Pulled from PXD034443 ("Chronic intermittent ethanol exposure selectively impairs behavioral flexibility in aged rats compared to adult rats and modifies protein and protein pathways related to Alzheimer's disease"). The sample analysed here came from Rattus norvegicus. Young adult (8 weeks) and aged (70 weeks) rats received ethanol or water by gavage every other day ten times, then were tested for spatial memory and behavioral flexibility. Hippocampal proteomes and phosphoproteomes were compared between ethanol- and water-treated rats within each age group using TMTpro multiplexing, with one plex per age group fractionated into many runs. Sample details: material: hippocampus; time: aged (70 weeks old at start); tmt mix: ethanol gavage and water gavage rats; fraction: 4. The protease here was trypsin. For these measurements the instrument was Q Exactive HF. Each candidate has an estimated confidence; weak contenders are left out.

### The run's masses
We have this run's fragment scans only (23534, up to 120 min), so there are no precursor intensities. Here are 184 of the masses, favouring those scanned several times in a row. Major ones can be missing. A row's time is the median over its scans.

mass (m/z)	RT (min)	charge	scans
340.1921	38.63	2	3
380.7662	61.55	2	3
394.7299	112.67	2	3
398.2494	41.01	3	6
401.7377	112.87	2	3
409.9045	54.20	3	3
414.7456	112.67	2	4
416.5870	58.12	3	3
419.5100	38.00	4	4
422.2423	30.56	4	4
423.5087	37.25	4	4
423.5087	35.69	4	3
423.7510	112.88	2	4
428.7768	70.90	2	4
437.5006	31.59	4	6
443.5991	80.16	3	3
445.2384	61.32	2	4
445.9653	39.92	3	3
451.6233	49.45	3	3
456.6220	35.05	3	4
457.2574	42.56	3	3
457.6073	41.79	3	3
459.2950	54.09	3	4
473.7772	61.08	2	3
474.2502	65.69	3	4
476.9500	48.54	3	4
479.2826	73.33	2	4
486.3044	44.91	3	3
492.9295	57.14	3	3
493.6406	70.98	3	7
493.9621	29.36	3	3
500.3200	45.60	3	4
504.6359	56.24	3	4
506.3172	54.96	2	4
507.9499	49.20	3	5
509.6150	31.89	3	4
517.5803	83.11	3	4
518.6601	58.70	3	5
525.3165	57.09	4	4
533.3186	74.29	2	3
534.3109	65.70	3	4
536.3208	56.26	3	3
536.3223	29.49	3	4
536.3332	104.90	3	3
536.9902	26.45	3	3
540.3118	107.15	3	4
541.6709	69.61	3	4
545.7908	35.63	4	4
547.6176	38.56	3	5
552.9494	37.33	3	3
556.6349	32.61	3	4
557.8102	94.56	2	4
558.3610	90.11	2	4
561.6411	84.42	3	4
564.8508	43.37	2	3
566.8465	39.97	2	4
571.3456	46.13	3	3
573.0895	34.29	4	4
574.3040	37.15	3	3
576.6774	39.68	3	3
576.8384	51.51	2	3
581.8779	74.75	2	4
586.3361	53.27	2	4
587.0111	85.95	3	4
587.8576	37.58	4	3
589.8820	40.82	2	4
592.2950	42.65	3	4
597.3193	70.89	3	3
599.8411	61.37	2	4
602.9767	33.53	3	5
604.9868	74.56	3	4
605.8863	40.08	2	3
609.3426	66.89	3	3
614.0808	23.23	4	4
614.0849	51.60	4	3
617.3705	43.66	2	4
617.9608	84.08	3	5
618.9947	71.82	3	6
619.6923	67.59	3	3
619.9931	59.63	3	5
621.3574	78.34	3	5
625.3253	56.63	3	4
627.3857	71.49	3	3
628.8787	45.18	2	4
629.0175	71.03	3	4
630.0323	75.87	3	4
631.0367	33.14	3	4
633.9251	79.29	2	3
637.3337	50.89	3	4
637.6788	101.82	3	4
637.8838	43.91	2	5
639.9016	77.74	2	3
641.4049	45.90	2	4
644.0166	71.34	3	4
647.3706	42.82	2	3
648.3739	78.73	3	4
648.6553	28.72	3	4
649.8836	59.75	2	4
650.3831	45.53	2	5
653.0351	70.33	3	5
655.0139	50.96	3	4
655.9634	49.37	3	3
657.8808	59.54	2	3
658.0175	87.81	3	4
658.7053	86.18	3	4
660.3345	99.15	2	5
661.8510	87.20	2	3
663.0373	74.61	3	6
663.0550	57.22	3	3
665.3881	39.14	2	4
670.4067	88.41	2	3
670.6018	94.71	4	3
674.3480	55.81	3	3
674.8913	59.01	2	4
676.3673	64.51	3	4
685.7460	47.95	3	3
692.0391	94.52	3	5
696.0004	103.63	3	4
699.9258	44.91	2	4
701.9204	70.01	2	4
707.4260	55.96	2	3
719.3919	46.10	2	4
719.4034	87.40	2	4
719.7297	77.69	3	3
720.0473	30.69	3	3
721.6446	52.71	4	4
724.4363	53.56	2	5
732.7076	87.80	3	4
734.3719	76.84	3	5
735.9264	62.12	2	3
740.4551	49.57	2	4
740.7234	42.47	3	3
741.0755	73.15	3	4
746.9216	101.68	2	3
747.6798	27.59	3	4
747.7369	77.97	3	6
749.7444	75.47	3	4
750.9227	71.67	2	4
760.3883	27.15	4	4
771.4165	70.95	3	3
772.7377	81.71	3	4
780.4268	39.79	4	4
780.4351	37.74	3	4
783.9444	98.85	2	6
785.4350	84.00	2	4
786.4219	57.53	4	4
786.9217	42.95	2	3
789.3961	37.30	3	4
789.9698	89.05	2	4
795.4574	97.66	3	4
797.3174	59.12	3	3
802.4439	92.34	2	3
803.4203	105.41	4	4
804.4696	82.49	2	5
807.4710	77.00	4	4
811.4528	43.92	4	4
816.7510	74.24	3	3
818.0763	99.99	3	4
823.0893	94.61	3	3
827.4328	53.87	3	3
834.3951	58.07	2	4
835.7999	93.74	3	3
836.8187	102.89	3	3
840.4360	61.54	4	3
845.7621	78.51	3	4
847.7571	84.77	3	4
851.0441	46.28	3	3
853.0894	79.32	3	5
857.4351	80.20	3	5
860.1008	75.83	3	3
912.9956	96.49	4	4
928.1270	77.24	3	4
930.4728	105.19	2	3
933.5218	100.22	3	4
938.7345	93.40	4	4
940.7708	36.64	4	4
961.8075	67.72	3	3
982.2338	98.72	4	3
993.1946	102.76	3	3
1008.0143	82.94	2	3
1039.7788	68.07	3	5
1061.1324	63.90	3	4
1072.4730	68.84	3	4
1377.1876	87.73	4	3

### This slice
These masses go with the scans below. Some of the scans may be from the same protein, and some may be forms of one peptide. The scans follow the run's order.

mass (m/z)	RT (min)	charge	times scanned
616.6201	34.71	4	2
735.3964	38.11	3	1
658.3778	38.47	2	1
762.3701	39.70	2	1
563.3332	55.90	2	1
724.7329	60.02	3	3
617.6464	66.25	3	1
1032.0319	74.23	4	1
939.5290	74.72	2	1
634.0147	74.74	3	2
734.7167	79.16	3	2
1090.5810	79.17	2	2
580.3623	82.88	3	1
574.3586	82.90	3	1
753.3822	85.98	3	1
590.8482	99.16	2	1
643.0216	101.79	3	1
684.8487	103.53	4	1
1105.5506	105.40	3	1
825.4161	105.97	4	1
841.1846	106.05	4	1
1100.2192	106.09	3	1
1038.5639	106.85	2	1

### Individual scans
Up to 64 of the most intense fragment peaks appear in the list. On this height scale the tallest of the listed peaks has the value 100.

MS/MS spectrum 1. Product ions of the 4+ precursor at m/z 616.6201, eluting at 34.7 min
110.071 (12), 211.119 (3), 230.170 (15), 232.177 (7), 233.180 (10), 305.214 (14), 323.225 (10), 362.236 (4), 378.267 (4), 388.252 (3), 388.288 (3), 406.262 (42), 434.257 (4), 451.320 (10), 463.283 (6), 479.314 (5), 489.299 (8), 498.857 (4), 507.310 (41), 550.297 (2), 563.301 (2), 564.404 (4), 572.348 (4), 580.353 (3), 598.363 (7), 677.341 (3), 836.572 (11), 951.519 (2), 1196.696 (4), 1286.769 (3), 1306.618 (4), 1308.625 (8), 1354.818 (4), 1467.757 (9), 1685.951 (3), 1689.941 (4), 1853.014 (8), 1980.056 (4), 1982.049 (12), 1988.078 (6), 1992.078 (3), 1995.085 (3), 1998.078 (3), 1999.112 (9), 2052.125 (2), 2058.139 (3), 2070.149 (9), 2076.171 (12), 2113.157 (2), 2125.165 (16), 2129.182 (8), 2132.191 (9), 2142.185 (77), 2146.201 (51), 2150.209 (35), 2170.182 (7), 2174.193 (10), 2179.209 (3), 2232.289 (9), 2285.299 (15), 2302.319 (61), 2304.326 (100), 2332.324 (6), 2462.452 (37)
Ions assigned:
y1 +K[+304.2071]: 451.320
y2 +L: 564.404
y3++ +K[+304.2071]: 498.857
y7: 1354.818
b1 +[+304.2071]-E: 434.257
b2 +E: 563.301
b3 +N: 677.341
b8: 1467.757
a1: 406.262
whole tag: 305.214
Suggested sequence: [+304.2071]-EENK[+304.2071]GGEDK[+304.2071]LK[+304.2071]
Certainty: highly likely, 90%
Lower-ranked matches: none in contention

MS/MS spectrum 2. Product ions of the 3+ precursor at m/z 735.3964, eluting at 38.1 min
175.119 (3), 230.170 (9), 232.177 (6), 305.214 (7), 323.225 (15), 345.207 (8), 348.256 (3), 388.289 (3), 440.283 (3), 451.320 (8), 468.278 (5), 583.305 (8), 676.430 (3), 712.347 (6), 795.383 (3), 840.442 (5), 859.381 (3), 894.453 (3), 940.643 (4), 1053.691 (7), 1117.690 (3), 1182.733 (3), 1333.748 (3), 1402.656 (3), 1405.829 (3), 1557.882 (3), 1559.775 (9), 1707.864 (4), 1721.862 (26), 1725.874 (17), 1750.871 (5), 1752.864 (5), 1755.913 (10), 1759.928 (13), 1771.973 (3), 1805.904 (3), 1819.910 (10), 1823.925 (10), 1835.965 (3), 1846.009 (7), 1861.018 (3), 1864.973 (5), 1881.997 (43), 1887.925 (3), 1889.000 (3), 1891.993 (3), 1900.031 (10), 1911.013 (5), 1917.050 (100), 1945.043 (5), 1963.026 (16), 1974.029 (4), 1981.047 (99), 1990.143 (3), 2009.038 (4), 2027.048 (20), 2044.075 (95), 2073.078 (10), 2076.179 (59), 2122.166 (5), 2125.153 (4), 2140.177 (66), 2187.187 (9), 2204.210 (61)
Ions assigned:
y1 +K[+304.2071]: 451.320
y4 +SM[+15.9949]K[+304.2071]: 1117.690
b1 +[+304.2071]-Y: 468.278
b2 +D: 583.305
b3 +E: 712.347
b4 +M[+15.9949]: 859.381
y4-CH4SO: 1053.691
y5-CH4SO: 1182.733
y8-CH4SO: 1557.882
b4-CH4SO: 795.383
b5-CH4SO: 894.453
a1: 440.283
whole tag: 305.214
Suggested sequence: [+304.2071]-YDEM[+15.9949]VESM[+15.9949]K[+304.2071]K[+304.2071]
Certainty: highly likely, 90%
Lower-ranked matches: none in contention

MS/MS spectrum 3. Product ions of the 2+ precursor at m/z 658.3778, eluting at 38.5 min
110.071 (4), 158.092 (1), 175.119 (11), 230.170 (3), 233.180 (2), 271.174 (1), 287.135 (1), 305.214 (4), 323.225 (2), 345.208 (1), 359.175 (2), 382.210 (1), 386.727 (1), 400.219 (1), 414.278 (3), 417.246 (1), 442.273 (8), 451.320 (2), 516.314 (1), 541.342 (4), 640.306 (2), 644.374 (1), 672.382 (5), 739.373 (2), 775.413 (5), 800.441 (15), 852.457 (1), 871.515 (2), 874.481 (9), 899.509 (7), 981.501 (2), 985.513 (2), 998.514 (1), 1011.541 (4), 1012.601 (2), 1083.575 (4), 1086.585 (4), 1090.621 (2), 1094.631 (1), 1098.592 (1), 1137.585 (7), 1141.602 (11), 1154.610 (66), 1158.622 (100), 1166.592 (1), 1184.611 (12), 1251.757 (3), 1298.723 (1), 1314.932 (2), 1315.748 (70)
Ions assigned:
y1 +R: 175.119
y3 +LE: 417.246
y4 +V: 516.314
y5 +Q: 644.374
y6 +M: 775.413
y7 +V: 874.481
b1 +[+304.2071]-H: 442.273
b2 +V: 541.342
b3 +M: 672.382
b4 +Q: 800.441
b5 +V: 899.509
b6 +L: 1012.601
y1-NH3: 158.092
y2-NH3: 287.135
y3-NH3: 400.219
a1: 414.278
a5: 871.515
precursor: 1315.748
internal-VMQ: 359.175
Imm-H: 110.071
whole tag: 305.214
Suggested sequence: [+304.2071]-HVMQVLER
Certainty: almost certain, 99%
Lower-ranked matches: none in contention

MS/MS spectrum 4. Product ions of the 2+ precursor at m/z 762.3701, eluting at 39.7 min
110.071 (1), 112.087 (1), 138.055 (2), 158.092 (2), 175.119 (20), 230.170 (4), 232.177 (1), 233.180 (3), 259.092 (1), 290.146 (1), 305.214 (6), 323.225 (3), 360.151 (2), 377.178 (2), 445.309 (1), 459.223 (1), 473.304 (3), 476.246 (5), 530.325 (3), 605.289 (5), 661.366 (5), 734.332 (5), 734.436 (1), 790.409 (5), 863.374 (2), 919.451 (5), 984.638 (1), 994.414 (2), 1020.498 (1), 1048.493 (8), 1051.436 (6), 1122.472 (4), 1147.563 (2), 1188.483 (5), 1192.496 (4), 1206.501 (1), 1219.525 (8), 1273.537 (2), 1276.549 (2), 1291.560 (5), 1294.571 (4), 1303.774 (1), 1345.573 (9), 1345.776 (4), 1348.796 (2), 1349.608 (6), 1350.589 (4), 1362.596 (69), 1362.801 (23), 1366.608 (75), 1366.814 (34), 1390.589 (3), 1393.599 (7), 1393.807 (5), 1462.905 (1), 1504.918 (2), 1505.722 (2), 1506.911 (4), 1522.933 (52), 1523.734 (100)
Ions assigned:
y1 +R: 175.119
y2 +D: 290.146
y3 +S: 377.178
y4 +V: 476.246
y5 +E: 605.289
y6 +E: 734.332
y7 +E: 863.374
y8 +M: 994.414
y9 +G: 1051.436
y10 +A: 1122.472
b2 +[+304.2071]-PA: 473.304
b3 +G: 530.325
b4 +M: 661.366
b5 +E: 790.409
b6 +E: 919.451
b7 +E: 1048.493
b8 +V: 1147.563
y1-NH3: 158.092
y3-NH3: 360.151
y4-NH3: 459.223
a2: 445.309
a7: 1020.498
precursor: 1523.734
Imm-R-NH3: 112.087
whole tag: 305.214
Suggested sequence: [+304.2071]-PAGMEEEVSDR
Certainty: almost certain, 99%
Lower-ranked matches: none in contention

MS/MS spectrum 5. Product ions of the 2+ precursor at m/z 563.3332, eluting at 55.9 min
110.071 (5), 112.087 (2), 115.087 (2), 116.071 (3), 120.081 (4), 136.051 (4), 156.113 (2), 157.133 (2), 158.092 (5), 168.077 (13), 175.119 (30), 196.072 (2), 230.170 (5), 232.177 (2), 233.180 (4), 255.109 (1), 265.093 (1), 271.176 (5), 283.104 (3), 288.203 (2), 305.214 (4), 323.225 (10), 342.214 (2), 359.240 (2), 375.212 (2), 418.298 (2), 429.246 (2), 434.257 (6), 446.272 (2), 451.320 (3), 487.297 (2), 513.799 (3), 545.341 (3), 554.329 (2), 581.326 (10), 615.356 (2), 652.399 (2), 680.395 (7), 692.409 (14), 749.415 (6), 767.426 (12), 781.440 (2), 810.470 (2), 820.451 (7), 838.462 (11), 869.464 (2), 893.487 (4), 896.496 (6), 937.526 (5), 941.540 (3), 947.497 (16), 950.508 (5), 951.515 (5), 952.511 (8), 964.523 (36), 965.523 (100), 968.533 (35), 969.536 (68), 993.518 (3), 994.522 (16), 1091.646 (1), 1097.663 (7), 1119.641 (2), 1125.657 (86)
Ions assigned:
y1 +R: 175.119
y2 +L: 288.203
y3 +A: 359.240
y4 +S: 446.272
y5 +V: 545.341
y6 +F: 692.409
b1 +[+304.2071]-E: 434.257
b2 +F: 581.326
b3 +V: 680.395
b4 +S: 767.426
b5 +A: 838.462
y1-NH3: 158.092
y2-NH3: 271.176
y3-NH3: 342.214
y4-NH3: 429.246
b4-H2O: 749.415
b5-H2O: 820.451
a3: 652.399
a5: 810.470
precursor-H2O++: 554.329
precursor: 1125.657
Imm-R-NH3: 112.087
Imm-F: 120.081
whole tag: 305.214
Suggested sequence: [+304.2071]-EFVSALR
Certainty: almost certain, 99%
Lower-ranked matches: none in contention

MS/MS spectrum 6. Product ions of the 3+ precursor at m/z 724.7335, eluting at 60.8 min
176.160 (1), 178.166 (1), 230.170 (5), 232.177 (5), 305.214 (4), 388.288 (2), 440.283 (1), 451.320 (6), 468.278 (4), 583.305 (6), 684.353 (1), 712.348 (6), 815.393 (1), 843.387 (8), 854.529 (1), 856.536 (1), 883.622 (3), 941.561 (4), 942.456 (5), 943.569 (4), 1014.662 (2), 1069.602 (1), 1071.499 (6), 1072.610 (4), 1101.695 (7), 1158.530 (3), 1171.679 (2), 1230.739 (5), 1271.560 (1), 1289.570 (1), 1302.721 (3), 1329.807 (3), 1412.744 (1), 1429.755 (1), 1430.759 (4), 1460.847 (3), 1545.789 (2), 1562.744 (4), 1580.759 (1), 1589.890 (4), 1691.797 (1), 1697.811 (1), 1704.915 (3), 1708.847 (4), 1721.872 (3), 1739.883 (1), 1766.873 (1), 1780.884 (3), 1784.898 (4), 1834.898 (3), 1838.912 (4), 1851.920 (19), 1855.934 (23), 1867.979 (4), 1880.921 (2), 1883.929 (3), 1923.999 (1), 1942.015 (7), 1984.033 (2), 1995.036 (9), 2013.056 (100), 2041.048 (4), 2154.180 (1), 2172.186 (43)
Relative to scan 2, this peptide measures about 31.99 Da lighter. Shared peaks include scan 2's b1, b2, b3 and y1.
Ions assigned:
y1 +K[+304.2071]: 451.320
y2 +K[+304.2071]: 883.622
y3 +M: 1014.662
y4 +S: 1101.695
y5 +E: 1230.739
y6 +V: 1329.807
y7 +M: 1460.847
y8 +E: 1589.890
y9 +D: 1704.915
b1 +[+304.2071]-Y: 468.278
b2 +D: 583.305
b3 +E: 712.348
b4 +M: 843.387
b5 +V: 942.456
b6 +E: 1071.499
b7 +S: 1158.530
b8 +M: 1289.570
b9 +K[+304.2071]: 1721.872
b8-H2O: 1271.560
a1: 440.283
a3: 684.353
a4: 815.393
precursor: 2172.186
whole tag: 305.214
Suggested sequence: [+304.2071]-YDEMVESMK[+304.2071]K[+304.2071]
Certainty: almost certain, 99%
Lower-ranked matches: none in contention

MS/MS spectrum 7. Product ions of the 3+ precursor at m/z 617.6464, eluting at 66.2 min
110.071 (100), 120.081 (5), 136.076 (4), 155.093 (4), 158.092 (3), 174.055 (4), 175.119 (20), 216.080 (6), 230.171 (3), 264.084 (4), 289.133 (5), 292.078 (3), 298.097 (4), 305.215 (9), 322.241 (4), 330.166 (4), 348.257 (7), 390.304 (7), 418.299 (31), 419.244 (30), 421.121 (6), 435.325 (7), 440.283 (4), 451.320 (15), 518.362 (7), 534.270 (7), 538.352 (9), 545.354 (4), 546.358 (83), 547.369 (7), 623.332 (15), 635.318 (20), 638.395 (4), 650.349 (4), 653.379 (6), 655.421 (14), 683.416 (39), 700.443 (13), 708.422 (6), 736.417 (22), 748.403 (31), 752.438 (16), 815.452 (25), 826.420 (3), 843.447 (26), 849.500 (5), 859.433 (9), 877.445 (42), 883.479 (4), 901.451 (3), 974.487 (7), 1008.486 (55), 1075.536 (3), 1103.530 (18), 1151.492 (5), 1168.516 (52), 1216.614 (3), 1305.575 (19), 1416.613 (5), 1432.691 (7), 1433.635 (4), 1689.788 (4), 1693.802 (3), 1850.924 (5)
Ions assigned:
y1 +R: 175.119
y3 +LM: 419.244
y4 +D: 534.270
y5 +T: 635.318
y6 +L: 748.403
y7 +E: 877.445
y8 +M: 1008.486
y9 +C[+57.0215]: 1168.516
y10 +H: 1305.575
y11 +Q: 1433.635
b1 +[+304.2071]-L: 418.299
b2 +Q: 546.358
b3 +H: 683.416
b4 +C[+57.0215]: 843.447
b5 +M: 974.487
b6 +E: 1103.530
b7 +L: 1216.614
b9 +TD: 1432.691
y1-NH3: 158.092
y2-NH3: 289.133
y7-H2O: 859.433
y9-NH3: 1151.492
y11-NH3: 1416.613
b4-NH3: 826.420
a1: 390.304
a2: 518.362
a3: 655.421
a4: 815.452
a6: 1075.536
precursor: 1850.924
internal-C[+57.0215]M-CO: 264.084
internal-C[+57.0215]M: 292.078
internal-HC[+57.0215]: 298.097
internal-LTD: 330.166
internal-C[+57.0215]ME: 421.121
Imm-H: 110.071
whole tag: 305.215
Suggested sequence: [+304.2071]-LQHC[+57.0215]MELTDLMR
Certainty: almost certain, 99%
Lower-ranked matches: none in contention

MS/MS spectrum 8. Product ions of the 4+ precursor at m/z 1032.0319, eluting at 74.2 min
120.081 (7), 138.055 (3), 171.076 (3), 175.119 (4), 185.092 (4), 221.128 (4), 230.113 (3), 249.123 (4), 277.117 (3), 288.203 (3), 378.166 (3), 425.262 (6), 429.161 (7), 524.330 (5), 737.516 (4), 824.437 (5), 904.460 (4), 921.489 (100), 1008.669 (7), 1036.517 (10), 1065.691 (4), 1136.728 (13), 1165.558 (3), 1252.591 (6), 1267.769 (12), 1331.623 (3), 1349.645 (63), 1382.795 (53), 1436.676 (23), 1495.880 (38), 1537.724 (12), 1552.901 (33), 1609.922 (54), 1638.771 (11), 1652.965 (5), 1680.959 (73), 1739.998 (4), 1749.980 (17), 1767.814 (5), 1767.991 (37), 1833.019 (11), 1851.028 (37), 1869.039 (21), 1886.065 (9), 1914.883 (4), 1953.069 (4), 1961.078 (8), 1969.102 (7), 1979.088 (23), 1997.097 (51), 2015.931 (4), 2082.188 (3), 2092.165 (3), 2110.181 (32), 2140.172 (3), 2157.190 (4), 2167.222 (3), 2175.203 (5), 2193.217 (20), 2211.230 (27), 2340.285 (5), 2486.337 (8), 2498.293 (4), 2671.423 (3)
Ions assigned:
y1 +R: 175.119
y2 +L: 288.203
y3 +H: 425.262
y4 +V: 524.330
y7 +GNE: 824.437
y8 +P: 921.489
y9 +D: 1036.517
y10 +E: 1165.558
y11 +S: 1252.591
y12 +P: 1349.645
y13 +S: 1436.676
y14 +T: 1537.724
y15 +T: 1638.771
y16 +E: 1767.814
y17 +F: 1914.883
y18 +T: 2015.931
b1 +[+304.2071]-K[+304.2071]: 737.516
b4 +GTL: 1008.669
b5 +G: 1065.691
b6 +A: 1136.728
b7 +M: 1267.769
b8 +D: 1382.795
b9 +L: 1495.880
b10 +G: 1552.901
b11 +G: 1609.922
b12 +A: 1680.959
b13 +S: 1767.991
b14 +T: 1869.039
b15 +Q: 1997.097
b16 +I: 2110.181
b17 +T: 2211.230
y8-NH3: 904.460
y12-H2O: 1331.623
b13-H2O: 1749.980
b14-H2O: 1851.028
b15-H2O: 1979.088
b16-H2O: 2092.165
b17-H2O: 2193.217
b18-H2O: 2340.285
b21-H2O: 2671.423
a12: 1652.965
a13: 1739.998
a15: 1969.102
a16: 2082.188
internal-SP: 185.092
internal-TF-CO: 221.128
internal-TQ: 230.113
internal-TF: 249.123
internal-FE: 277.117
internal-TFE: 378.166
internal-PSED: 429.161
Imm-F: 120.081
Suggested sequence: [+304.2071]-K[+304.2071]GTLGAMDLGGASTQITFETTSPSEDPGNEVHLR
Certainty: almost certain, 99%
Lower-ranked matches: none in contention

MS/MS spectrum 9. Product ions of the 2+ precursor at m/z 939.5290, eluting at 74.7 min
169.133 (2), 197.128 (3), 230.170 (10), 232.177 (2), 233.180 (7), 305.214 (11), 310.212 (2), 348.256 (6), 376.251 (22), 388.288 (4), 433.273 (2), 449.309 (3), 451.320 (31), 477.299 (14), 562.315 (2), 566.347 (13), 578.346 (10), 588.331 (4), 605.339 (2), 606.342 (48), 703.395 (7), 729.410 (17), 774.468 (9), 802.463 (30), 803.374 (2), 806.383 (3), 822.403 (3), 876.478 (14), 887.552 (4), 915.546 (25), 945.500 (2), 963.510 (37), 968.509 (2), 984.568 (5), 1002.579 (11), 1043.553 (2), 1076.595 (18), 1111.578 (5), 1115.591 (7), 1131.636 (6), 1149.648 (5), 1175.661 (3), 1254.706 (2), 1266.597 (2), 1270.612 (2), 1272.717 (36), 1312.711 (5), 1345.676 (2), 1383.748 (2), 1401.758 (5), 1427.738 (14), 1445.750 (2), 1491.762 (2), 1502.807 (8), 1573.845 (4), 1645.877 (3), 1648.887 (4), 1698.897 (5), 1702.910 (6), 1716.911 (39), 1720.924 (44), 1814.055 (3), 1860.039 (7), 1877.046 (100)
Ions assigned:
y1 +K[+304.2071]: 451.320
y2 +D: 566.347
y3 +Y: 729.410
y4 +F: 876.478
y5 +S: 963.510
y6 +I: 1076.595
y7 +V: 1175.661
y7++: 588.331
y8 +P: 1272.717
y9 +E: 1401.758
y10 +T: 1502.807
b1 +[+304.2071]-A: 376.251
b2 +T: 477.299
b3 +E: 606.342
b4 +P: 703.395
b5 +V: 802.463
b6 +I: 915.546
b7 +S: 1002.579
b8 +F: 1149.648
b9 +Y: 1312.711
b10 +D: 1427.738
y5-H2O: 945.500
y8-H2O: 1254.706
y9-H2O: 1383.748
b7-H2O: 984.568
b8-H2O: 1131.636
a1: 348.256
a2: 449.309
a3: 578.346
a5: 774.468
a6: 887.552
internal-PV-CO: 169.133
internal-PV: 197.128
internal-PVI: 310.212
whole tag: 305.214
Suggested sequence: [+304.2071]-ATEPVISFYDK[+304.2071]
Certainty: almost certain, 99%
Lower-ranked matches: none in contention

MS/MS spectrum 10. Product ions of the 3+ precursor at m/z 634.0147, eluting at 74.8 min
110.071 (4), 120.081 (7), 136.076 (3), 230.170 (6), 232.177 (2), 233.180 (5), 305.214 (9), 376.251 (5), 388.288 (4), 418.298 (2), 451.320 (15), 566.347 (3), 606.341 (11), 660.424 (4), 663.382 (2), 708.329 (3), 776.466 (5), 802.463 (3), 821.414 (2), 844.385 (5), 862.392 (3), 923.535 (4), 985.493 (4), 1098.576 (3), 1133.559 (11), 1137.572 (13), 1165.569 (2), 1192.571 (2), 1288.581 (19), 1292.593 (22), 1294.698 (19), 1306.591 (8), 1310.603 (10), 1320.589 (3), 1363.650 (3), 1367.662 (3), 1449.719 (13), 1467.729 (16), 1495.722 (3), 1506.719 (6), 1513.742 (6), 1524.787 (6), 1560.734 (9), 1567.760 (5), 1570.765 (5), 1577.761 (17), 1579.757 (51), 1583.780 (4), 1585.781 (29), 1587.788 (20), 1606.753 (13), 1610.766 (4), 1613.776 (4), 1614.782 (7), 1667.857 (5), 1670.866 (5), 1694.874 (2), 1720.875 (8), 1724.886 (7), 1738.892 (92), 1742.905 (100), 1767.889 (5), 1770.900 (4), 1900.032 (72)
Ions assigned:
y1 +K[+304.2071]: 451.320
y5: 985.493
y6 +I: 1098.576
y8 +PV: 1294.698
y10 +TE: 1524.787
b1 +[+304.2071]-A: 376.251
b3 +TE: 606.341
b5 +PV: 802.463
b10: 1449.719
precursor: 1900.032
Imm-F: 120.081
Imm-Y: 136.076
whole tag: 305.214
Suggested sequence: [+304.2071]-ATEPVISFYDK[+304.2071] + a sodium ion in place of a proton (+21.982 Da) (site open)
Certainty: less likely, 25%
Lower-ranked matches: none of these (more likely than not, 75%)

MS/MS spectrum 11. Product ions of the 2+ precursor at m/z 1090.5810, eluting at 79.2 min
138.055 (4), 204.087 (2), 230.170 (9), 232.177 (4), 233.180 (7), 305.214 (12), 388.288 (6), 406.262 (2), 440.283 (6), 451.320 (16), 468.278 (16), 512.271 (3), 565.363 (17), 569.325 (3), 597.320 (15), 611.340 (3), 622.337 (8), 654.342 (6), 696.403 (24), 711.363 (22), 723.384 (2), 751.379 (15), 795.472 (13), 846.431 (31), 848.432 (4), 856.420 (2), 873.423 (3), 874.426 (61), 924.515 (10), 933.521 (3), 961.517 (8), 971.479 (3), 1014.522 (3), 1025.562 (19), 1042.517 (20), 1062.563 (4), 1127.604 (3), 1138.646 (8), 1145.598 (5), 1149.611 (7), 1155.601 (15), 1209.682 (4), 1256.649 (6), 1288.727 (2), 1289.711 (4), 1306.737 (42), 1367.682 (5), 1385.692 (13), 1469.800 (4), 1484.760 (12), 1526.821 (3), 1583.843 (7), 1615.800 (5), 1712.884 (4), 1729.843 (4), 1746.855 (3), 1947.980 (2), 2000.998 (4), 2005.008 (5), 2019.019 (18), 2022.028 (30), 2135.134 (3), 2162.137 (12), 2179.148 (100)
Ions assigned:
y1 +K[+304.2071]: 451.320
y2 +N: 565.363
y3 +M: 696.403
y4 +V: 795.472
y5 +E: 924.515
y6 +T: 1025.562
y7 +L: 1138.646
y8 +A: 1209.682
y9 +P: 1306.737
y10 +Y: 1469.800
y11 +G: 1526.821
y12 +G: 1583.843
y13 +E: 1712.884
b1 +[+304.2071]-Y: 468.278
b2 +E: 597.320
b3 +G: 654.342
b4 +G: 711.363
b5 +Y: 874.426
b6 +P: 971.479
b7 +A: 1042.517
b8 +L: 1155.601
b9 +T: 1256.649
b10 +E: 1385.692
b11 +V: 1484.760
b12 +M: 1615.800
b13 +N: 1729.843
y9-H2O: 1288.727
y9-NH3: 1289.711
y13-NH3++: 848.432
b5-H2O: 856.420
b10-H2O: 1367.682
a1: 440.283
a2: 569.325
a5: 846.431
a7: 1014.522
a8: 1127.604
internal-PALTE: 512.271
internal-PALTEV: 611.340
whole tag: 305.214
Suggested sequence: [+304.2071]-YEGGYPALTEVMNK[+304.2071]
Certainty: almost certain, 99%
Lower-ranked matches: none in contention

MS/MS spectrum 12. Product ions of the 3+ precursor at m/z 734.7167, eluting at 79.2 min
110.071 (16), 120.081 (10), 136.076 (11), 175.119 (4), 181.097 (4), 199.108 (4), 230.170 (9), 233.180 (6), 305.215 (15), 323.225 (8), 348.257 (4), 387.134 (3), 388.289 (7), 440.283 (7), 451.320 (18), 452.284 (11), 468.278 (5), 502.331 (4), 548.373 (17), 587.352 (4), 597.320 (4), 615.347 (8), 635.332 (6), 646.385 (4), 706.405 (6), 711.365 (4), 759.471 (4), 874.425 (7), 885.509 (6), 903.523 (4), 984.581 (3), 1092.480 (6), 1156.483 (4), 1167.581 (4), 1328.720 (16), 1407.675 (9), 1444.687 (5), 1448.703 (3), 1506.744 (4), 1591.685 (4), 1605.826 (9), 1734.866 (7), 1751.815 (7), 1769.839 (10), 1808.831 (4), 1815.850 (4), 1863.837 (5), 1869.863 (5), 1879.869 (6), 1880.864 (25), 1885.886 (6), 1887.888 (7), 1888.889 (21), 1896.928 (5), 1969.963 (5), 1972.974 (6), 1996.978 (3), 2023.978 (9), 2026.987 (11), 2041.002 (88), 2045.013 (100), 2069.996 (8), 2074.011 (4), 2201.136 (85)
Against scan 11, the neutral mass is about 21.98 Da heavier. Recurring here: that scan's b1, b2, b4, b5 and y1. Moved by the same mass: that scan's b10 to 1407.675, b11 to 1506.744, b13 to 1751.815, y9 to 1328.720, y12 to 1605.826.
Ions assigned:
y1 +K[+304.2071]: 451.320
y9: 1328.720
y12 +GGY: 1605.826
y13 +E: 1734.866
b1 +[+304.2071]-Y: 468.278
b2 +E: 597.320
b4 +GG: 711.365
b5 +Y: 874.425
b10: 1407.675
b11 +V: 1506.744
b13 +MN: 1751.815
a1: 440.283
Imm-Y: 136.076
whole tag: 305.215
Suggested sequence: [+304.2071]-YEGGYPALTEVMNK[+304.2071], carrying a sodium ion in place of a proton (+21.982 Da) at an undetermined site
Certainty: highly likely, 90%
Lower-ranked matches: none in contention

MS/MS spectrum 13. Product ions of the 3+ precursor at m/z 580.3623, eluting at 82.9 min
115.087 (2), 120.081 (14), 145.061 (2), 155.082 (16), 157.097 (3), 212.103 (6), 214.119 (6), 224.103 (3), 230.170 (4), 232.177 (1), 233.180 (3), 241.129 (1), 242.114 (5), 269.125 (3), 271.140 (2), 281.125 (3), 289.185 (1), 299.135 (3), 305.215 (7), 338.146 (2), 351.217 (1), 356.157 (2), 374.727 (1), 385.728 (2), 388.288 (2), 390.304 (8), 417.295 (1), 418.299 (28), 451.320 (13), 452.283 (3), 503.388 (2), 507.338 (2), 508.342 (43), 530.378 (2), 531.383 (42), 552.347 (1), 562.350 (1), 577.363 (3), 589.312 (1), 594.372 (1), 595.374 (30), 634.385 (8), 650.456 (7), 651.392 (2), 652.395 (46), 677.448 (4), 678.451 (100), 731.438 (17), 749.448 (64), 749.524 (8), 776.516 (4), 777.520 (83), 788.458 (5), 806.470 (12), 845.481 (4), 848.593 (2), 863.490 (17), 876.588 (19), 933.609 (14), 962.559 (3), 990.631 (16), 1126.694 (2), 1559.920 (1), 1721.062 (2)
Ions assigned:
y1 +K[+304.2071]: 451.320
y2 +G: 508.342
y3 +S: 595.374
y4 +G: 652.395
y5 +P: 749.448
y6 +G: 806.470
y7 +G: 863.490
y8 +V: 962.559
b1 +[+304.2071]-I: 418.299
b2 +I: 531.383
b3 +F: 678.451
b4 +V: 777.520
b5 +V: 876.588
b6 +G: 933.609
b7 +G: 990.631
y3-H2O: 577.363
y3-H2O++: 289.185
y4-H2O: 634.385
y5-H2O: 731.438
y6-H2O: 788.458
y7-H2O: 845.481
b9-H2O: 1126.694
a1: 390.304
a2: 503.388
a3: 650.456
a4: 749.524
a5: 848.593
internal-GS: 145.061
internal-GP: 155.082
internal-VG: 157.097
internal-GGP: 212.103
internal-VGG: 214.119
internal-PGS-H2O: 224.103
internal-PGS: 242.114
internal-GGPG: 269.125
internal-GPGS: 299.135
Imm-F: 120.081
whole tag: 305.215
Suggested sequence: [+304.2071]-IIFVVGGPGSGK[+304.2071]
Certainty: almost certain, 99%
Lower-ranked matches: none in contention

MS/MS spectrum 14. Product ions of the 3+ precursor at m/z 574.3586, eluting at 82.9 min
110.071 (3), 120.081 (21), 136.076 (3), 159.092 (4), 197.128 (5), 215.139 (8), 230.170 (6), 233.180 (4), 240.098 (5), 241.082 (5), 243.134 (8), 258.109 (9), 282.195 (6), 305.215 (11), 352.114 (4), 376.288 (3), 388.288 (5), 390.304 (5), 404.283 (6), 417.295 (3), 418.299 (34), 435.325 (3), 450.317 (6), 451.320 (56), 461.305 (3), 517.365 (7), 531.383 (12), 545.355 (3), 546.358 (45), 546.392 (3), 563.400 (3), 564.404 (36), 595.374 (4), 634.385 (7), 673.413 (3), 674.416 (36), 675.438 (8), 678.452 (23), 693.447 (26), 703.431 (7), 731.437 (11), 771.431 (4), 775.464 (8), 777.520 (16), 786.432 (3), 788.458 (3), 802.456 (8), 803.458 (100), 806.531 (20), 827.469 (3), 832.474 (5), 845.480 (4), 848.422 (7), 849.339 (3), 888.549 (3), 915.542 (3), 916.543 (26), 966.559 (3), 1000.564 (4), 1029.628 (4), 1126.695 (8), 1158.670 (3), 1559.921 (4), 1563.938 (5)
Ions assigned:
y1 +K[+304.2071]: 451.320
y4 +GS[-18.0106]G: 634.385
y5 +P: 731.437
y6 +G: 788.458
y7 +G: 845.480
b1 +[+304.2071]-I: 418.299
b2 +I: 531.383
b3 +F: 678.452
b4 +V: 777.520
y6-NH3: 771.431
y7-H2O: 827.469
b9-H2O: 1126.695
a1: 390.304
Imm-F: 120.081
whole tag: 305.215
Suggested sequence: [+304.2071]-IIFVVGGPGS[-18.0106]GK[+304.2071]
Certainty: less likely, 35%
Lower-ranked matches: none of these (more likely than not, 65%)

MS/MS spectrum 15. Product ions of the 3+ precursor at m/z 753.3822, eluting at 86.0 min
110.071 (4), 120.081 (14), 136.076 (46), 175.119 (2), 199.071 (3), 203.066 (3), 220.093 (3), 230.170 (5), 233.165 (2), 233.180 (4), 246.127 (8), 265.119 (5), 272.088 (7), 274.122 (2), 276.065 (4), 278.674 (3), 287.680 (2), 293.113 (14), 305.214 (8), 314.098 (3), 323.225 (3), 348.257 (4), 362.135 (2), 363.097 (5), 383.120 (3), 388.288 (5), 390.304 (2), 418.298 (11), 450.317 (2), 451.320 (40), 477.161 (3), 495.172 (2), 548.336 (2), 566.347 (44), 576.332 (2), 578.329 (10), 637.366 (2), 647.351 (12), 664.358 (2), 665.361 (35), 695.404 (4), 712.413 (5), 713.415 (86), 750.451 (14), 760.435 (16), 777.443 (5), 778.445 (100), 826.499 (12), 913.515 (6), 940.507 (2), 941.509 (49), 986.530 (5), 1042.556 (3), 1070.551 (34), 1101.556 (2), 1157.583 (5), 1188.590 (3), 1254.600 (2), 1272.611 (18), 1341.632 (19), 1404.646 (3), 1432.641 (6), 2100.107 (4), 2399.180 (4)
Ions assigned:
y1 +K[+304.2071]: 451.320
y2 +D: 566.347
y3 +F: 713.415
y4 +I: 826.499
y5 +C[+57.0215]: 986.530
y6 +D: 1101.556
y7 +S: 1188.590
b1 +[+304.2071]-L: 418.298
b2 +C[+57.0215]: 578.329
b3 +S: 665.361
b4 +L: 778.445
b5 +Y: 941.509
b6 +E: 1070.551
b7 +S: 1157.583
b8 +D: 1272.611
b9 +C[+57.0215]: 1432.641
y2-H2O: 548.336
y3-H2O: 695.404
b3-H2O: 647.351
b4-H2O: 760.435
b8-H2O: 1254.600
a1: 390.304
a3: 637.366
a4: 750.451
a5: 913.515
a6: 1042.556
a9: 1404.646
internal-SD: 203.066
internal-C[+57.0215]I-CO: 246.127
internal-YE-CO: 265.119
internal-C[+57.0215]I: 274.122
internal-DC[+57.0215]: 276.065
internal-YE: 293.113
internal-SDC[+57.0215]: 363.097
internal-YESD: 495.172
Imm-F: 120.081
Imm-Y: 136.076
whole tag: 305.214
Suggested sequence: [+304.2071]-LC[+57.0215]SLYESDC[+57.0215]IFDK[+304.2071]
Certainty: almost certain, 99%
Lower-ranked matches: none in contention

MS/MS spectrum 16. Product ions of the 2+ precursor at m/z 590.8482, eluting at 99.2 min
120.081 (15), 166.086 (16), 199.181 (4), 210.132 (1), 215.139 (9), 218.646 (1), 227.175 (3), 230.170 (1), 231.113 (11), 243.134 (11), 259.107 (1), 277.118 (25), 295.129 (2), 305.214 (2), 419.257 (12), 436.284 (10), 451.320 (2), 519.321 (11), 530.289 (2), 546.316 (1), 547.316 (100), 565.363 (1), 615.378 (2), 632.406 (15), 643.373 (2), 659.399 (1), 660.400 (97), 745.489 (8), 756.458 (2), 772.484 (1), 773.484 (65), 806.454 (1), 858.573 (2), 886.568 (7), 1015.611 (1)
Ions assigned:
y1 +F: 166.086
y2 +E: 295.129
b1 +[+304.2071]-N: 419.257
b2 +Q: 547.316
b3 +L: 660.400
b4 +L: 773.484
b5 +L: 886.568
b6 +E: 1015.611
y2-H2O: 277.118
b2-NH3: 530.289
b3-NH3: 643.373
b4-NH3: 756.458
a2: 519.321
a3: 632.406
a4: 745.489
a5: 858.573
internal-LL-CO: 199.181
internal-LE-CO: 215.139
internal-LL: 227.175
internal-LE: 243.134
Imm-F: 120.081
whole tag: 305.214
Suggested sequence: [+304.2071]-NQLLLEF
Certainty: almost certain, 99%
Lower-ranked matches: none in contention

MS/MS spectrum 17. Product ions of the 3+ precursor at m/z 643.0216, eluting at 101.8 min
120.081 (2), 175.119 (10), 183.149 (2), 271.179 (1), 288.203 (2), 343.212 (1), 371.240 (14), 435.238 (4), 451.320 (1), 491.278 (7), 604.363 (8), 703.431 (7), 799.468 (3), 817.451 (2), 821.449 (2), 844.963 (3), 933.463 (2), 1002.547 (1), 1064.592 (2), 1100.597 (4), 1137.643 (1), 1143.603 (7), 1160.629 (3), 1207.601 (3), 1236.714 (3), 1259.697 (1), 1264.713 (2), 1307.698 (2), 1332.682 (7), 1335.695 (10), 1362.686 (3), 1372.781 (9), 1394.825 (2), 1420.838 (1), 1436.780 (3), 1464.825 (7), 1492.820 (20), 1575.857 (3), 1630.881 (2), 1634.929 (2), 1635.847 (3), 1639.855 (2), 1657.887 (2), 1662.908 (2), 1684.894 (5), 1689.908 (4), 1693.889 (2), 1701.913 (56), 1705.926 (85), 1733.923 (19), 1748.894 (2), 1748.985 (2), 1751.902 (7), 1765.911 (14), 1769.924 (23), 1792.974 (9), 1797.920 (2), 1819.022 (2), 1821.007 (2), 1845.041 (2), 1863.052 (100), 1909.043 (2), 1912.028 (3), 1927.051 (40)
Ions assigned:
y1 +R: 175.119
y2 +L: 288.203
y3 +M[+15.9949]: 435.238
y12: 1436.780
b2 +[+304.2071]-GE: 491.278
b3 +L: 604.363
b4 +V: 703.431
b7 +PLE[+21.9819]: 1064.592
b9 +TV: 1264.713
b11 +LD: 1492.820
b12 +M[+15.9949]: 1639.855
y2-NH3: 271.179
y3-CH4SO: 371.240
y7-CH4SO: 799.468
y10-CH4SO: 1160.629
y10-NH3: 1207.601
y11-CH4SO: 1259.697
y12-CH4SO: 1372.781
b12-CH4SO: 1575.857
a9: 1236.714
a11: 1464.825
precursor: 1927.051
Suggested sequence: [+304.2071]-GELVPLETVLDM[+15.9949]LR and a sodium ion in place of a proton (+21.982 Da), position not fixed by the fragments
Certainty: about even, 40%
Lower-ranked matches: none of these (about even, 60%)

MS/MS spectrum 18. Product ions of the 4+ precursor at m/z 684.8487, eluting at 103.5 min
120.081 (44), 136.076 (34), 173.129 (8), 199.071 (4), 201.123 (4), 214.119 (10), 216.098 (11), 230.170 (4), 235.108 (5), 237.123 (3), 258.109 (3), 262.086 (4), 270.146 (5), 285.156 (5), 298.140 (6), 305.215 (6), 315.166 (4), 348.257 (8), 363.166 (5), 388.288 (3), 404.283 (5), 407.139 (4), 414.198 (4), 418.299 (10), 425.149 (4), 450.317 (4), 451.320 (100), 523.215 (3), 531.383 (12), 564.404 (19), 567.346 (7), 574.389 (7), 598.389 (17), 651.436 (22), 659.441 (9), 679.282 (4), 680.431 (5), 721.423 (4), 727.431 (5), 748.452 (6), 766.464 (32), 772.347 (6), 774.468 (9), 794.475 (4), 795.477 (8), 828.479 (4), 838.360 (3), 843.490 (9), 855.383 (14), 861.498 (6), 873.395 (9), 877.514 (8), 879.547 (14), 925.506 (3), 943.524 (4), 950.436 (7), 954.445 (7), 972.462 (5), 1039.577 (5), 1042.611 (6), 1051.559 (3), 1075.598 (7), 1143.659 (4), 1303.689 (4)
Ions assigned:
y1 +K[+304.2071]: 451.320
y2 +L: 564.404
y3 +S: 651.436
y4 +D: 766.464
y5 +L: 879.547
y6 +Y: 1042.611
y7 +T: 1143.659
y8 +C[+57.0215]: 1303.689
b2 +VN: 214.119
b3 +A: 285.156
b4 +E: 414.198
b8: 772.347
b9 +T: 873.395
b10 +V: 972.462
y4-H2O: 748.452
b9-H2O: 855.383
b10-H2O: 954.445
internal-TV-CO: 173.129
internal-TV: 201.123
internal-SQ: 216.098
internal-FS: 235.108
internal-AEG: 258.109
internal-C[+57.0215]T: 262.086
internal-SQV: 315.166
internal-FSQ: 363.166
internal-C[+57.0215]TY-H2O: 407.139
internal-C[+57.0215]TY: 425.149
Imm-F: 120.081
Imm-Y: 136.076
whole tag: 305.215
Suggested sequence: VNAEGSVDTVFSQVC[+57.0215]TYLDSLK[+304.2071]
Certainty: almost certain, 99%
Lower-ranked matches: none in contention

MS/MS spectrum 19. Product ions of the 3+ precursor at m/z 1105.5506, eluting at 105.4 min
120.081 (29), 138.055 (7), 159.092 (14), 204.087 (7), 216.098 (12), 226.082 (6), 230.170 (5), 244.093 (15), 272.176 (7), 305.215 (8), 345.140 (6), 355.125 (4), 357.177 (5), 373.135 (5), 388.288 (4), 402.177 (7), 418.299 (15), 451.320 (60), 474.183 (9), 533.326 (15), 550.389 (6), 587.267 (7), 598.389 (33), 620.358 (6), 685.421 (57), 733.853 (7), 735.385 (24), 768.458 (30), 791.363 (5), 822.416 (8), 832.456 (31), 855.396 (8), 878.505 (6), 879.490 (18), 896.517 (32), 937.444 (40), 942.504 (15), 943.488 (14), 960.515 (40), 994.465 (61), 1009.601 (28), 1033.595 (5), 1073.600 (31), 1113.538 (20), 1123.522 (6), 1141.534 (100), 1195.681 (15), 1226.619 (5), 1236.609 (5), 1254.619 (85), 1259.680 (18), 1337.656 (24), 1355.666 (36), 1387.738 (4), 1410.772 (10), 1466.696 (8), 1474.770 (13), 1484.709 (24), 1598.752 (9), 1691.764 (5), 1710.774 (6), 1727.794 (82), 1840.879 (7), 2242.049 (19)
Ions assigned:
y1 +K[+304.2071]: 451.320
y2 +F: 598.389
y3 +S: 685.421
y4 +M[+15.9949]: 832.456
y5 +Q: 960.515
y6 +I: 1073.600
y7 +W: 1259.680
y8 +Q: 1387.738
y9 +S: 1474.770
b1 +[+304.2071]-I: 418.299
b2 +D: 533.326
b3 +S: 620.358
b4 +D: 735.385
b5 +S: 822.416
b6 +D: 937.444
b7 +G: 994.465
b8 +F: 1141.534
b9 +L: 1254.619
b10 +T: 1355.666
b11 +E: 1484.709
b12 +N: 1598.752
b13 +E: 1727.794
b14 +L: 1840.879
b17 +SQW: 2242.049
y4-CH4SO: 768.458
y5-CH4SO: 896.517
y5-H2O: 942.504
y5-NH3: 943.488
y6-CH4SO: 1009.601
y7-CH4SO: 1195.681
y9-CH4SO: 1410.772
b8-H2O: 1123.522
b9-H2O: 1236.609
b10-H2O: 1337.656
b11-H2O: 1466.696
b13-NH3: 1710.774
a8: 1113.538
a9: 1226.619
internal-SQ: 216.098
internal-EN-H2O: 226.082
internal-EN: 244.093
internal-TEN: 345.140
internal-ENE-H2O: 355.125
internal-NEL: 357.177
internal-ENE: 373.135
internal-SQW: 402.177
internal-TENE: 474.183
Imm-F: 120.081
Imm-W: 159.092
whole tag: 305.215
Suggested sequence: [+304.2071]-IDSDSDGFLTENELSQWIQM[+15.9949]SFK[+304.2071]
Certainty: almost certain, 99%
Lower-ranked matches: none in contention

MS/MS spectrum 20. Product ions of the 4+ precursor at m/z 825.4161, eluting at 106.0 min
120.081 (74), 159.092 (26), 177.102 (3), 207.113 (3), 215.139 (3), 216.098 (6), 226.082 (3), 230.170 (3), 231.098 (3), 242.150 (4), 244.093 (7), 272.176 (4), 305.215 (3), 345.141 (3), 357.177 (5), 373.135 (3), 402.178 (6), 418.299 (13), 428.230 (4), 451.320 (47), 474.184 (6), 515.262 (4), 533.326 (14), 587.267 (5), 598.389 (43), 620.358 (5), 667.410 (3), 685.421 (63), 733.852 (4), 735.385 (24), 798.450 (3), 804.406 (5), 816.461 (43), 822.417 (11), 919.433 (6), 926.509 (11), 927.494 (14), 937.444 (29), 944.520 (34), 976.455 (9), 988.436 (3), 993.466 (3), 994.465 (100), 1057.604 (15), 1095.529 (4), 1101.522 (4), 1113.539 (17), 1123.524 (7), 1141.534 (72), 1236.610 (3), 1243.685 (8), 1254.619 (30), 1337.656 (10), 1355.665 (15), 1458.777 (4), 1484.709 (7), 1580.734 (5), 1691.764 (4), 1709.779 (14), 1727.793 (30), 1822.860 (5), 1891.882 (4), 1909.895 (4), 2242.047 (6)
Compared with scan 19, this peptide measures about 15.99 Da lighter. The peaks in common include scan 19's b9, b10, b11, b13, b17, y1, y2 and y3. Moved by the same mass: that scan's y4 to 816.461, y5 to 944.520, y6 to 1057.604, y7 to 1243.685, y9 to 1458.777.
Ions assigned:
y1 +K[+304.2071]: 451.320
y2 +F: 598.389
y3 +S: 685.421
y4 +M: 816.461
y5 +Q: 944.520
y6 +I: 1057.604
y7 +W: 1243.685
y9 +SQ: 1458.777
b1 +[+304.2071]-I: 418.299
b2 +D: 533.326
b3 +S: 620.358
b4 +D: 735.385
b5 +S: 822.417
b6 +D: 937.444
b7 +G: 994.465
b8 +F: 1141.534
b9 +L: 1254.619
b10 +T: 1355.665
b11 +E: 1484.709
b13 +NE: 1727.793
b17: 2242.047
y3-H2O: 667.410
y4-H2O: 798.450
y5-H2O: 926.509
y5-NH3: 927.494
b5-H2O: 804.406
b6-H2O: 919.433
b7-H2O: 976.455
b8-H2O: 1123.524
b9-H2O: 1236.610
b10-H2O: 1337.656
b12-H2O: 1580.734
b13-H2O: 1709.779
b14-H2O: 1822.860
b15-H2O: 1909.895
a8: 1113.539
internal-LT: 215.139
internal-SQ: 216.098
internal-EN-H2O: 226.082
internal-TE: 231.098
internal-IQ: 242.150
internal-EN: 244.093
internal-TEN: 345.141
internal-NEL: 357.177
internal-ENE: 373.135
internal-SQW: 402.178
internal-QWI: 428.230
internal-TENE: 474.184
internal-LSQW: 515.262
Imm-F: 120.081
Imm-W: 159.092
whole tag: 305.215
Suggested sequence: [+304.2071]-IDSDSDGFLTENELSQWIQMSFK[+304.2071]
Certainty: almost certain, 99%
Lower-ranked matches: none in contention

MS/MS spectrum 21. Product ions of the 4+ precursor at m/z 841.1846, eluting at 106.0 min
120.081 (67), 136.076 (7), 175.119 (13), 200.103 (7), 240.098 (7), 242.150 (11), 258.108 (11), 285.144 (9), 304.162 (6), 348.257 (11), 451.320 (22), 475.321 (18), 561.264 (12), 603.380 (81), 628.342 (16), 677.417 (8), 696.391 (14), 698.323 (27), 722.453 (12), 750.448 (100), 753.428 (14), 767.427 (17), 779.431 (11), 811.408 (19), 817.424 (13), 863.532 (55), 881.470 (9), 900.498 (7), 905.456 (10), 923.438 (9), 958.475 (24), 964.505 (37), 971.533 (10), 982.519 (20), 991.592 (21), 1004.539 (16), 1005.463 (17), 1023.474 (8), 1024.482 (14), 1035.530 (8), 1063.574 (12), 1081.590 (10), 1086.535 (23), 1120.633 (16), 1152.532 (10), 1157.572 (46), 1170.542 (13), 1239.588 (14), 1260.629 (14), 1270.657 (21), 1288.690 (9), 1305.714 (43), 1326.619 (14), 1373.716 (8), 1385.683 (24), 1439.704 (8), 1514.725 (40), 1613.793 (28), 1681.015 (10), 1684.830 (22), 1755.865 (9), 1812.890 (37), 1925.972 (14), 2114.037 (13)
Ions assigned:
y1 +R: 175.119
y2 +E: 304.162
y4 +QE: 561.264
y5 +H: 698.323
y6 +L: 811.408
y7 +F: 958.475
y8 +Q: 1086.535
y9 +A: 1157.572
y10 +I: 1270.657
y11 +D: 1385.683
y12 +E: 1514.725
y13 +V: 1613.793
y14 +A: 1684.830
y15 +A: 1755.865
y16 +G: 1812.890
y17 +L: 1925.972
y19 +GM: 2114.037
b2 +[+304.2071]-GI: 475.321
b3 +Q: 603.380
b4 +F: 750.448
b5 +L: 863.532
b6 +Q: 991.592
b7 +E: 1120.633
b9 +QG: 1305.714
b9-NH3: 1288.690
a4: 722.453
internal-AQ: 200.103
internal-QE-H2O: 240.098
internal-IQ: 242.150
internal-QE: 258.108
Imm-F: 120.081
Suggested sequence: [+304.2071]-GIQFLQEQGMLGAAVEDIAQFLHQEER
Certainty: almost certain, 99%
Lower-ranked matches: none in contention
Looks chimeric with: [+304.2071]-DLYANTVLSGGTTMYPGIADR/3 at m/z 840.43, with y6 628.342, b3 696.391, b4 767.427, b5 881.470, b6 982.519, b7 1081.590

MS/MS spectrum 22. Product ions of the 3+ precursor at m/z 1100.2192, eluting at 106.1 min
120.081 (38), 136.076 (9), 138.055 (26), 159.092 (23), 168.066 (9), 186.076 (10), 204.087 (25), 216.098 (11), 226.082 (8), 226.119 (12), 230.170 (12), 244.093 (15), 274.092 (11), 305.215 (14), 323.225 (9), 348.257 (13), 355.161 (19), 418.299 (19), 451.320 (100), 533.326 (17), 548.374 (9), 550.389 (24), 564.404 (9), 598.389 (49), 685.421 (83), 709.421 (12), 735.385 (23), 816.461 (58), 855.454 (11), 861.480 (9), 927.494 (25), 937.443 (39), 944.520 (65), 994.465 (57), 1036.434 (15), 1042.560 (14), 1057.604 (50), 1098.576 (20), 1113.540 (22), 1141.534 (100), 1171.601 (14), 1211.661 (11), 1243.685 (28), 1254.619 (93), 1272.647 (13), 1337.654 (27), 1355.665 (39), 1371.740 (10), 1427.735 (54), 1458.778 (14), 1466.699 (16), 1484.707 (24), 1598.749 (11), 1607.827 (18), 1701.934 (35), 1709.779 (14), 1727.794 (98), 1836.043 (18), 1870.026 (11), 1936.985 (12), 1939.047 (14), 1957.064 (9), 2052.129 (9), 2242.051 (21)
The same neutral mass as scan 20, at another charge and at about the same time. Shared peaks include that scan's y1, y2, y3, y4, y5, y6, y7 and y9.
Ions assigned:
y1 +K[+304.2071]: 451.320
y2 +F: 598.389
y3 +S: 685.421
y4 +M: 816.461
y5 +Q: 944.520
y6 +I: 1057.604
y7 +W: 1243.685
y8 +Q: 1371.740
y9 +S: 1458.778
b1 +[+304.2071]-I: 418.299
b2 +D: 533.326
b4 +SD: 735.385
b6 +SD: 937.443
b7 +G: 994.465
b8 +F: 1141.534
b9 +L: 1254.619
b10 +T: 1355.665
b11 +E: 1484.707
b12 +N: 1598.749
b13 +E: 1727.794
b17: 2242.051
y5-NH3: 927.494
b10-H2O: 1337.654
b11-H2O: 1466.699
b13-H2O: 1709.779
a8: 1113.540
internal-SQ: 216.098
internal-EN-H2O: 226.082
internal-EN: 244.093
Imm-F: 120.081
Imm-W: 159.092
whole tag: 305.215
Suggested sequence: [+304.2071]-IDSDSDGFLTENELSQWIQMSFK[+304.2071]
Certainty: almost certain, 99%
Lower-ranked matches: none in contention

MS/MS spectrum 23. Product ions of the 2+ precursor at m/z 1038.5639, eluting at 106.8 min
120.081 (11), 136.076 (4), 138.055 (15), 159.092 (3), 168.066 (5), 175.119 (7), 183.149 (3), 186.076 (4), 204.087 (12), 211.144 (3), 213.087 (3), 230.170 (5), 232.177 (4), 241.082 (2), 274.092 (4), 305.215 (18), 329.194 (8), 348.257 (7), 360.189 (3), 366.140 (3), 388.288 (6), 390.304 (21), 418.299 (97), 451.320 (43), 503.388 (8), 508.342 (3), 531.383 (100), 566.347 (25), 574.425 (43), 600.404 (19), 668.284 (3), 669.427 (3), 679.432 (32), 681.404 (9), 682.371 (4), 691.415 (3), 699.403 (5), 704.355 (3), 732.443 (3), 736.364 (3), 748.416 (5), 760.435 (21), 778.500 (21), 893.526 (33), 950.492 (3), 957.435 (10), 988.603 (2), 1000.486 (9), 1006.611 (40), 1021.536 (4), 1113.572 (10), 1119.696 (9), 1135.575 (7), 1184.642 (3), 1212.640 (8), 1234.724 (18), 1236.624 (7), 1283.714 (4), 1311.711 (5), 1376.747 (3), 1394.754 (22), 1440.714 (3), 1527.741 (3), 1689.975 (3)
Ions assigned:
y1 +K[+304.2071]: 451.320
y2 +D: 566.347
y3 +L: 679.432
y4 +V: 778.500
y5 +D: 893.526
y6 +L: 1006.611
y7 +I: 1119.696
y8 +D: 1234.724
y9 +C[+57.0215]: 1394.754
b1 +[+304.2071]-L: 418.299
b2 +I: 531.383
b3 +C[+47.9847]: 682.371
b5 +C[+57.0215]D: 957.435
y6-H2O: 988.603
y9-H2O: 1376.747
y10-H2O: 1527.741
a1: 390.304
a2: 503.388
whole tag: 305.215
Suggested sequence: [+304.2071]-LIC[+47.9847]C[+57.0215]DILDVLDK[+304.2071]
Certainty: highly likely, 90%
Lower-ranked matches: none in contention

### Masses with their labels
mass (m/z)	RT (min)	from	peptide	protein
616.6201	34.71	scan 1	[+304.2071]-EENK[+304.2071]GGEDK[+304.2071]LK[+304.2071]	Ywhae
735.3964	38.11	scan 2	[+304.2071]-YDEM[+15.9949]VESM[+15.9949]K[+304.2071]K[+304.2071]	Ywhae
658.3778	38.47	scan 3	[+304.2071]-HVMQVLER	Rmnd1
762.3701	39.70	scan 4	[+304.2071]-PAGMEEEVSDR	Arfgef2
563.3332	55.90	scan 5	[+304.2071]-EFVSALR	Arfgef2
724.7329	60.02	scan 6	[+304.2071]-YDEMVESMK[+304.2071]K[+304.2071]	Ywhae
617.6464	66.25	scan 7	[+304.2071]-LQHC[+57.0215]MELTDLMR	Rmnd1
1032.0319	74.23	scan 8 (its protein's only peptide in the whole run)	[+304.2071]-K[+304.2071]GTLGAMDLGGASTQITFETTSPSEDPGNEVHLR	Entpd2 (rests on one peptide)
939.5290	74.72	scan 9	[+304.2071]-ATEPVISFYDK[+304.2071]	Ak1
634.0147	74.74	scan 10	[+304.2071]-ATEPVISFYDK[+304.2071] + a sodium ion in place of a proton (+21.982 Da) (site open) (only a guess)	Ak1, if the peptide is right
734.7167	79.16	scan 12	[+304.2071]-YEGGYPALTEVMNK[+304.2071], carrying a sodium ion in place of a proton (+21.982 Da) at an undetermined site	Nipsnap2
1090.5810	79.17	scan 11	[+304.2071]-YEGGYPALTEVMNK[+304.2071]	Nipsnap2
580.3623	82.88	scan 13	[+304.2071]-IIFVVGGPGSGK[+304.2071]	Ak1
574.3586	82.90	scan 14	[+304.2071]-IIFVVGGPGS[-18.0106]GK[+304.2071] (only a guess)	Ak1, if the peptide is right
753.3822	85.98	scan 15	[+304.2071]-LC[+57.0215]SLYESDC[+57.0215]IFDK[+304.2071]	Ppp2r2c
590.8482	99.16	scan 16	[+304.2071]-NQLLLEF	Nipsnap2
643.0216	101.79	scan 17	[+304.2071]-GELVPLETVLDM[+15.9949]LR with a sodium ion in place of a proton (+21.982 Da); the site is not settled (only a guess)	Ak1, if the peptide is right
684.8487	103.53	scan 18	VNAEGSVDTVFSQVC[+57.0215]TYLDSLK[+304.2071]	Ak1
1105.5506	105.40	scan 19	[+304.2071]-IDSDSDGFLTENELSQWIQM[+15.9949]SFK[+304.2071]	Rcn2
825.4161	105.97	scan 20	[+304.2071]-IDSDSDGFLTENELSQWIQMSFK[+304.2071]	Rcn2
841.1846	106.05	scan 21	[+304.2071]-GIQFLQEQGMLGAAVEDIAQFLHQEER	Arfgef2
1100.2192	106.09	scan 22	[+304.2071]-IDSDSDGFLTENELSQWIQMSFK[+304.2071]	Rcn2
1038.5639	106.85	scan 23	[+304.2071]-LIC[+47.9847]C[+57.0215]DILDVLDK[+304.2071]	Ywhae

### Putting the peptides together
- Scans 1, 2, 6 and 23: 3 peptides of 14-3-3 protein epsilon (Ywhae, P62260). These scans cover residues 20-29, 70-80 and 95-106 of its 255 residues.
- Scans 3 and 7: 2 peptides of Required for meiotic nuclear division 1 homolog (Rmnd1, E9PU34). These scans cover residues 247-254 and 407-418 of its 450 residues.
- Scans 4, 5 and 21: 3 peptides of Brefeldin A-inhibited guanine nucleotide-exchange protein 2 (Arfgef2, Q7TSU1). These scans cover residues 668-694, 728-734 and 1498-1508 of its 1791 residues.
- Scans 9, 13 and 18: 3 peptides of Adenylate kinase isoenzyme 1 (Ak1, P39069). These scans cover residues 10-21, 156-166 and 173-194 of its 194 residues. Scans 10, 14 and 17 may belong here too.
- Scans 11, 12 and 16: 2 peptides of Glioblastoma amplified sequence (Nipsnap2, Q5RK08). These scans cover residues 125-138 and 161-167 of its 281 residues.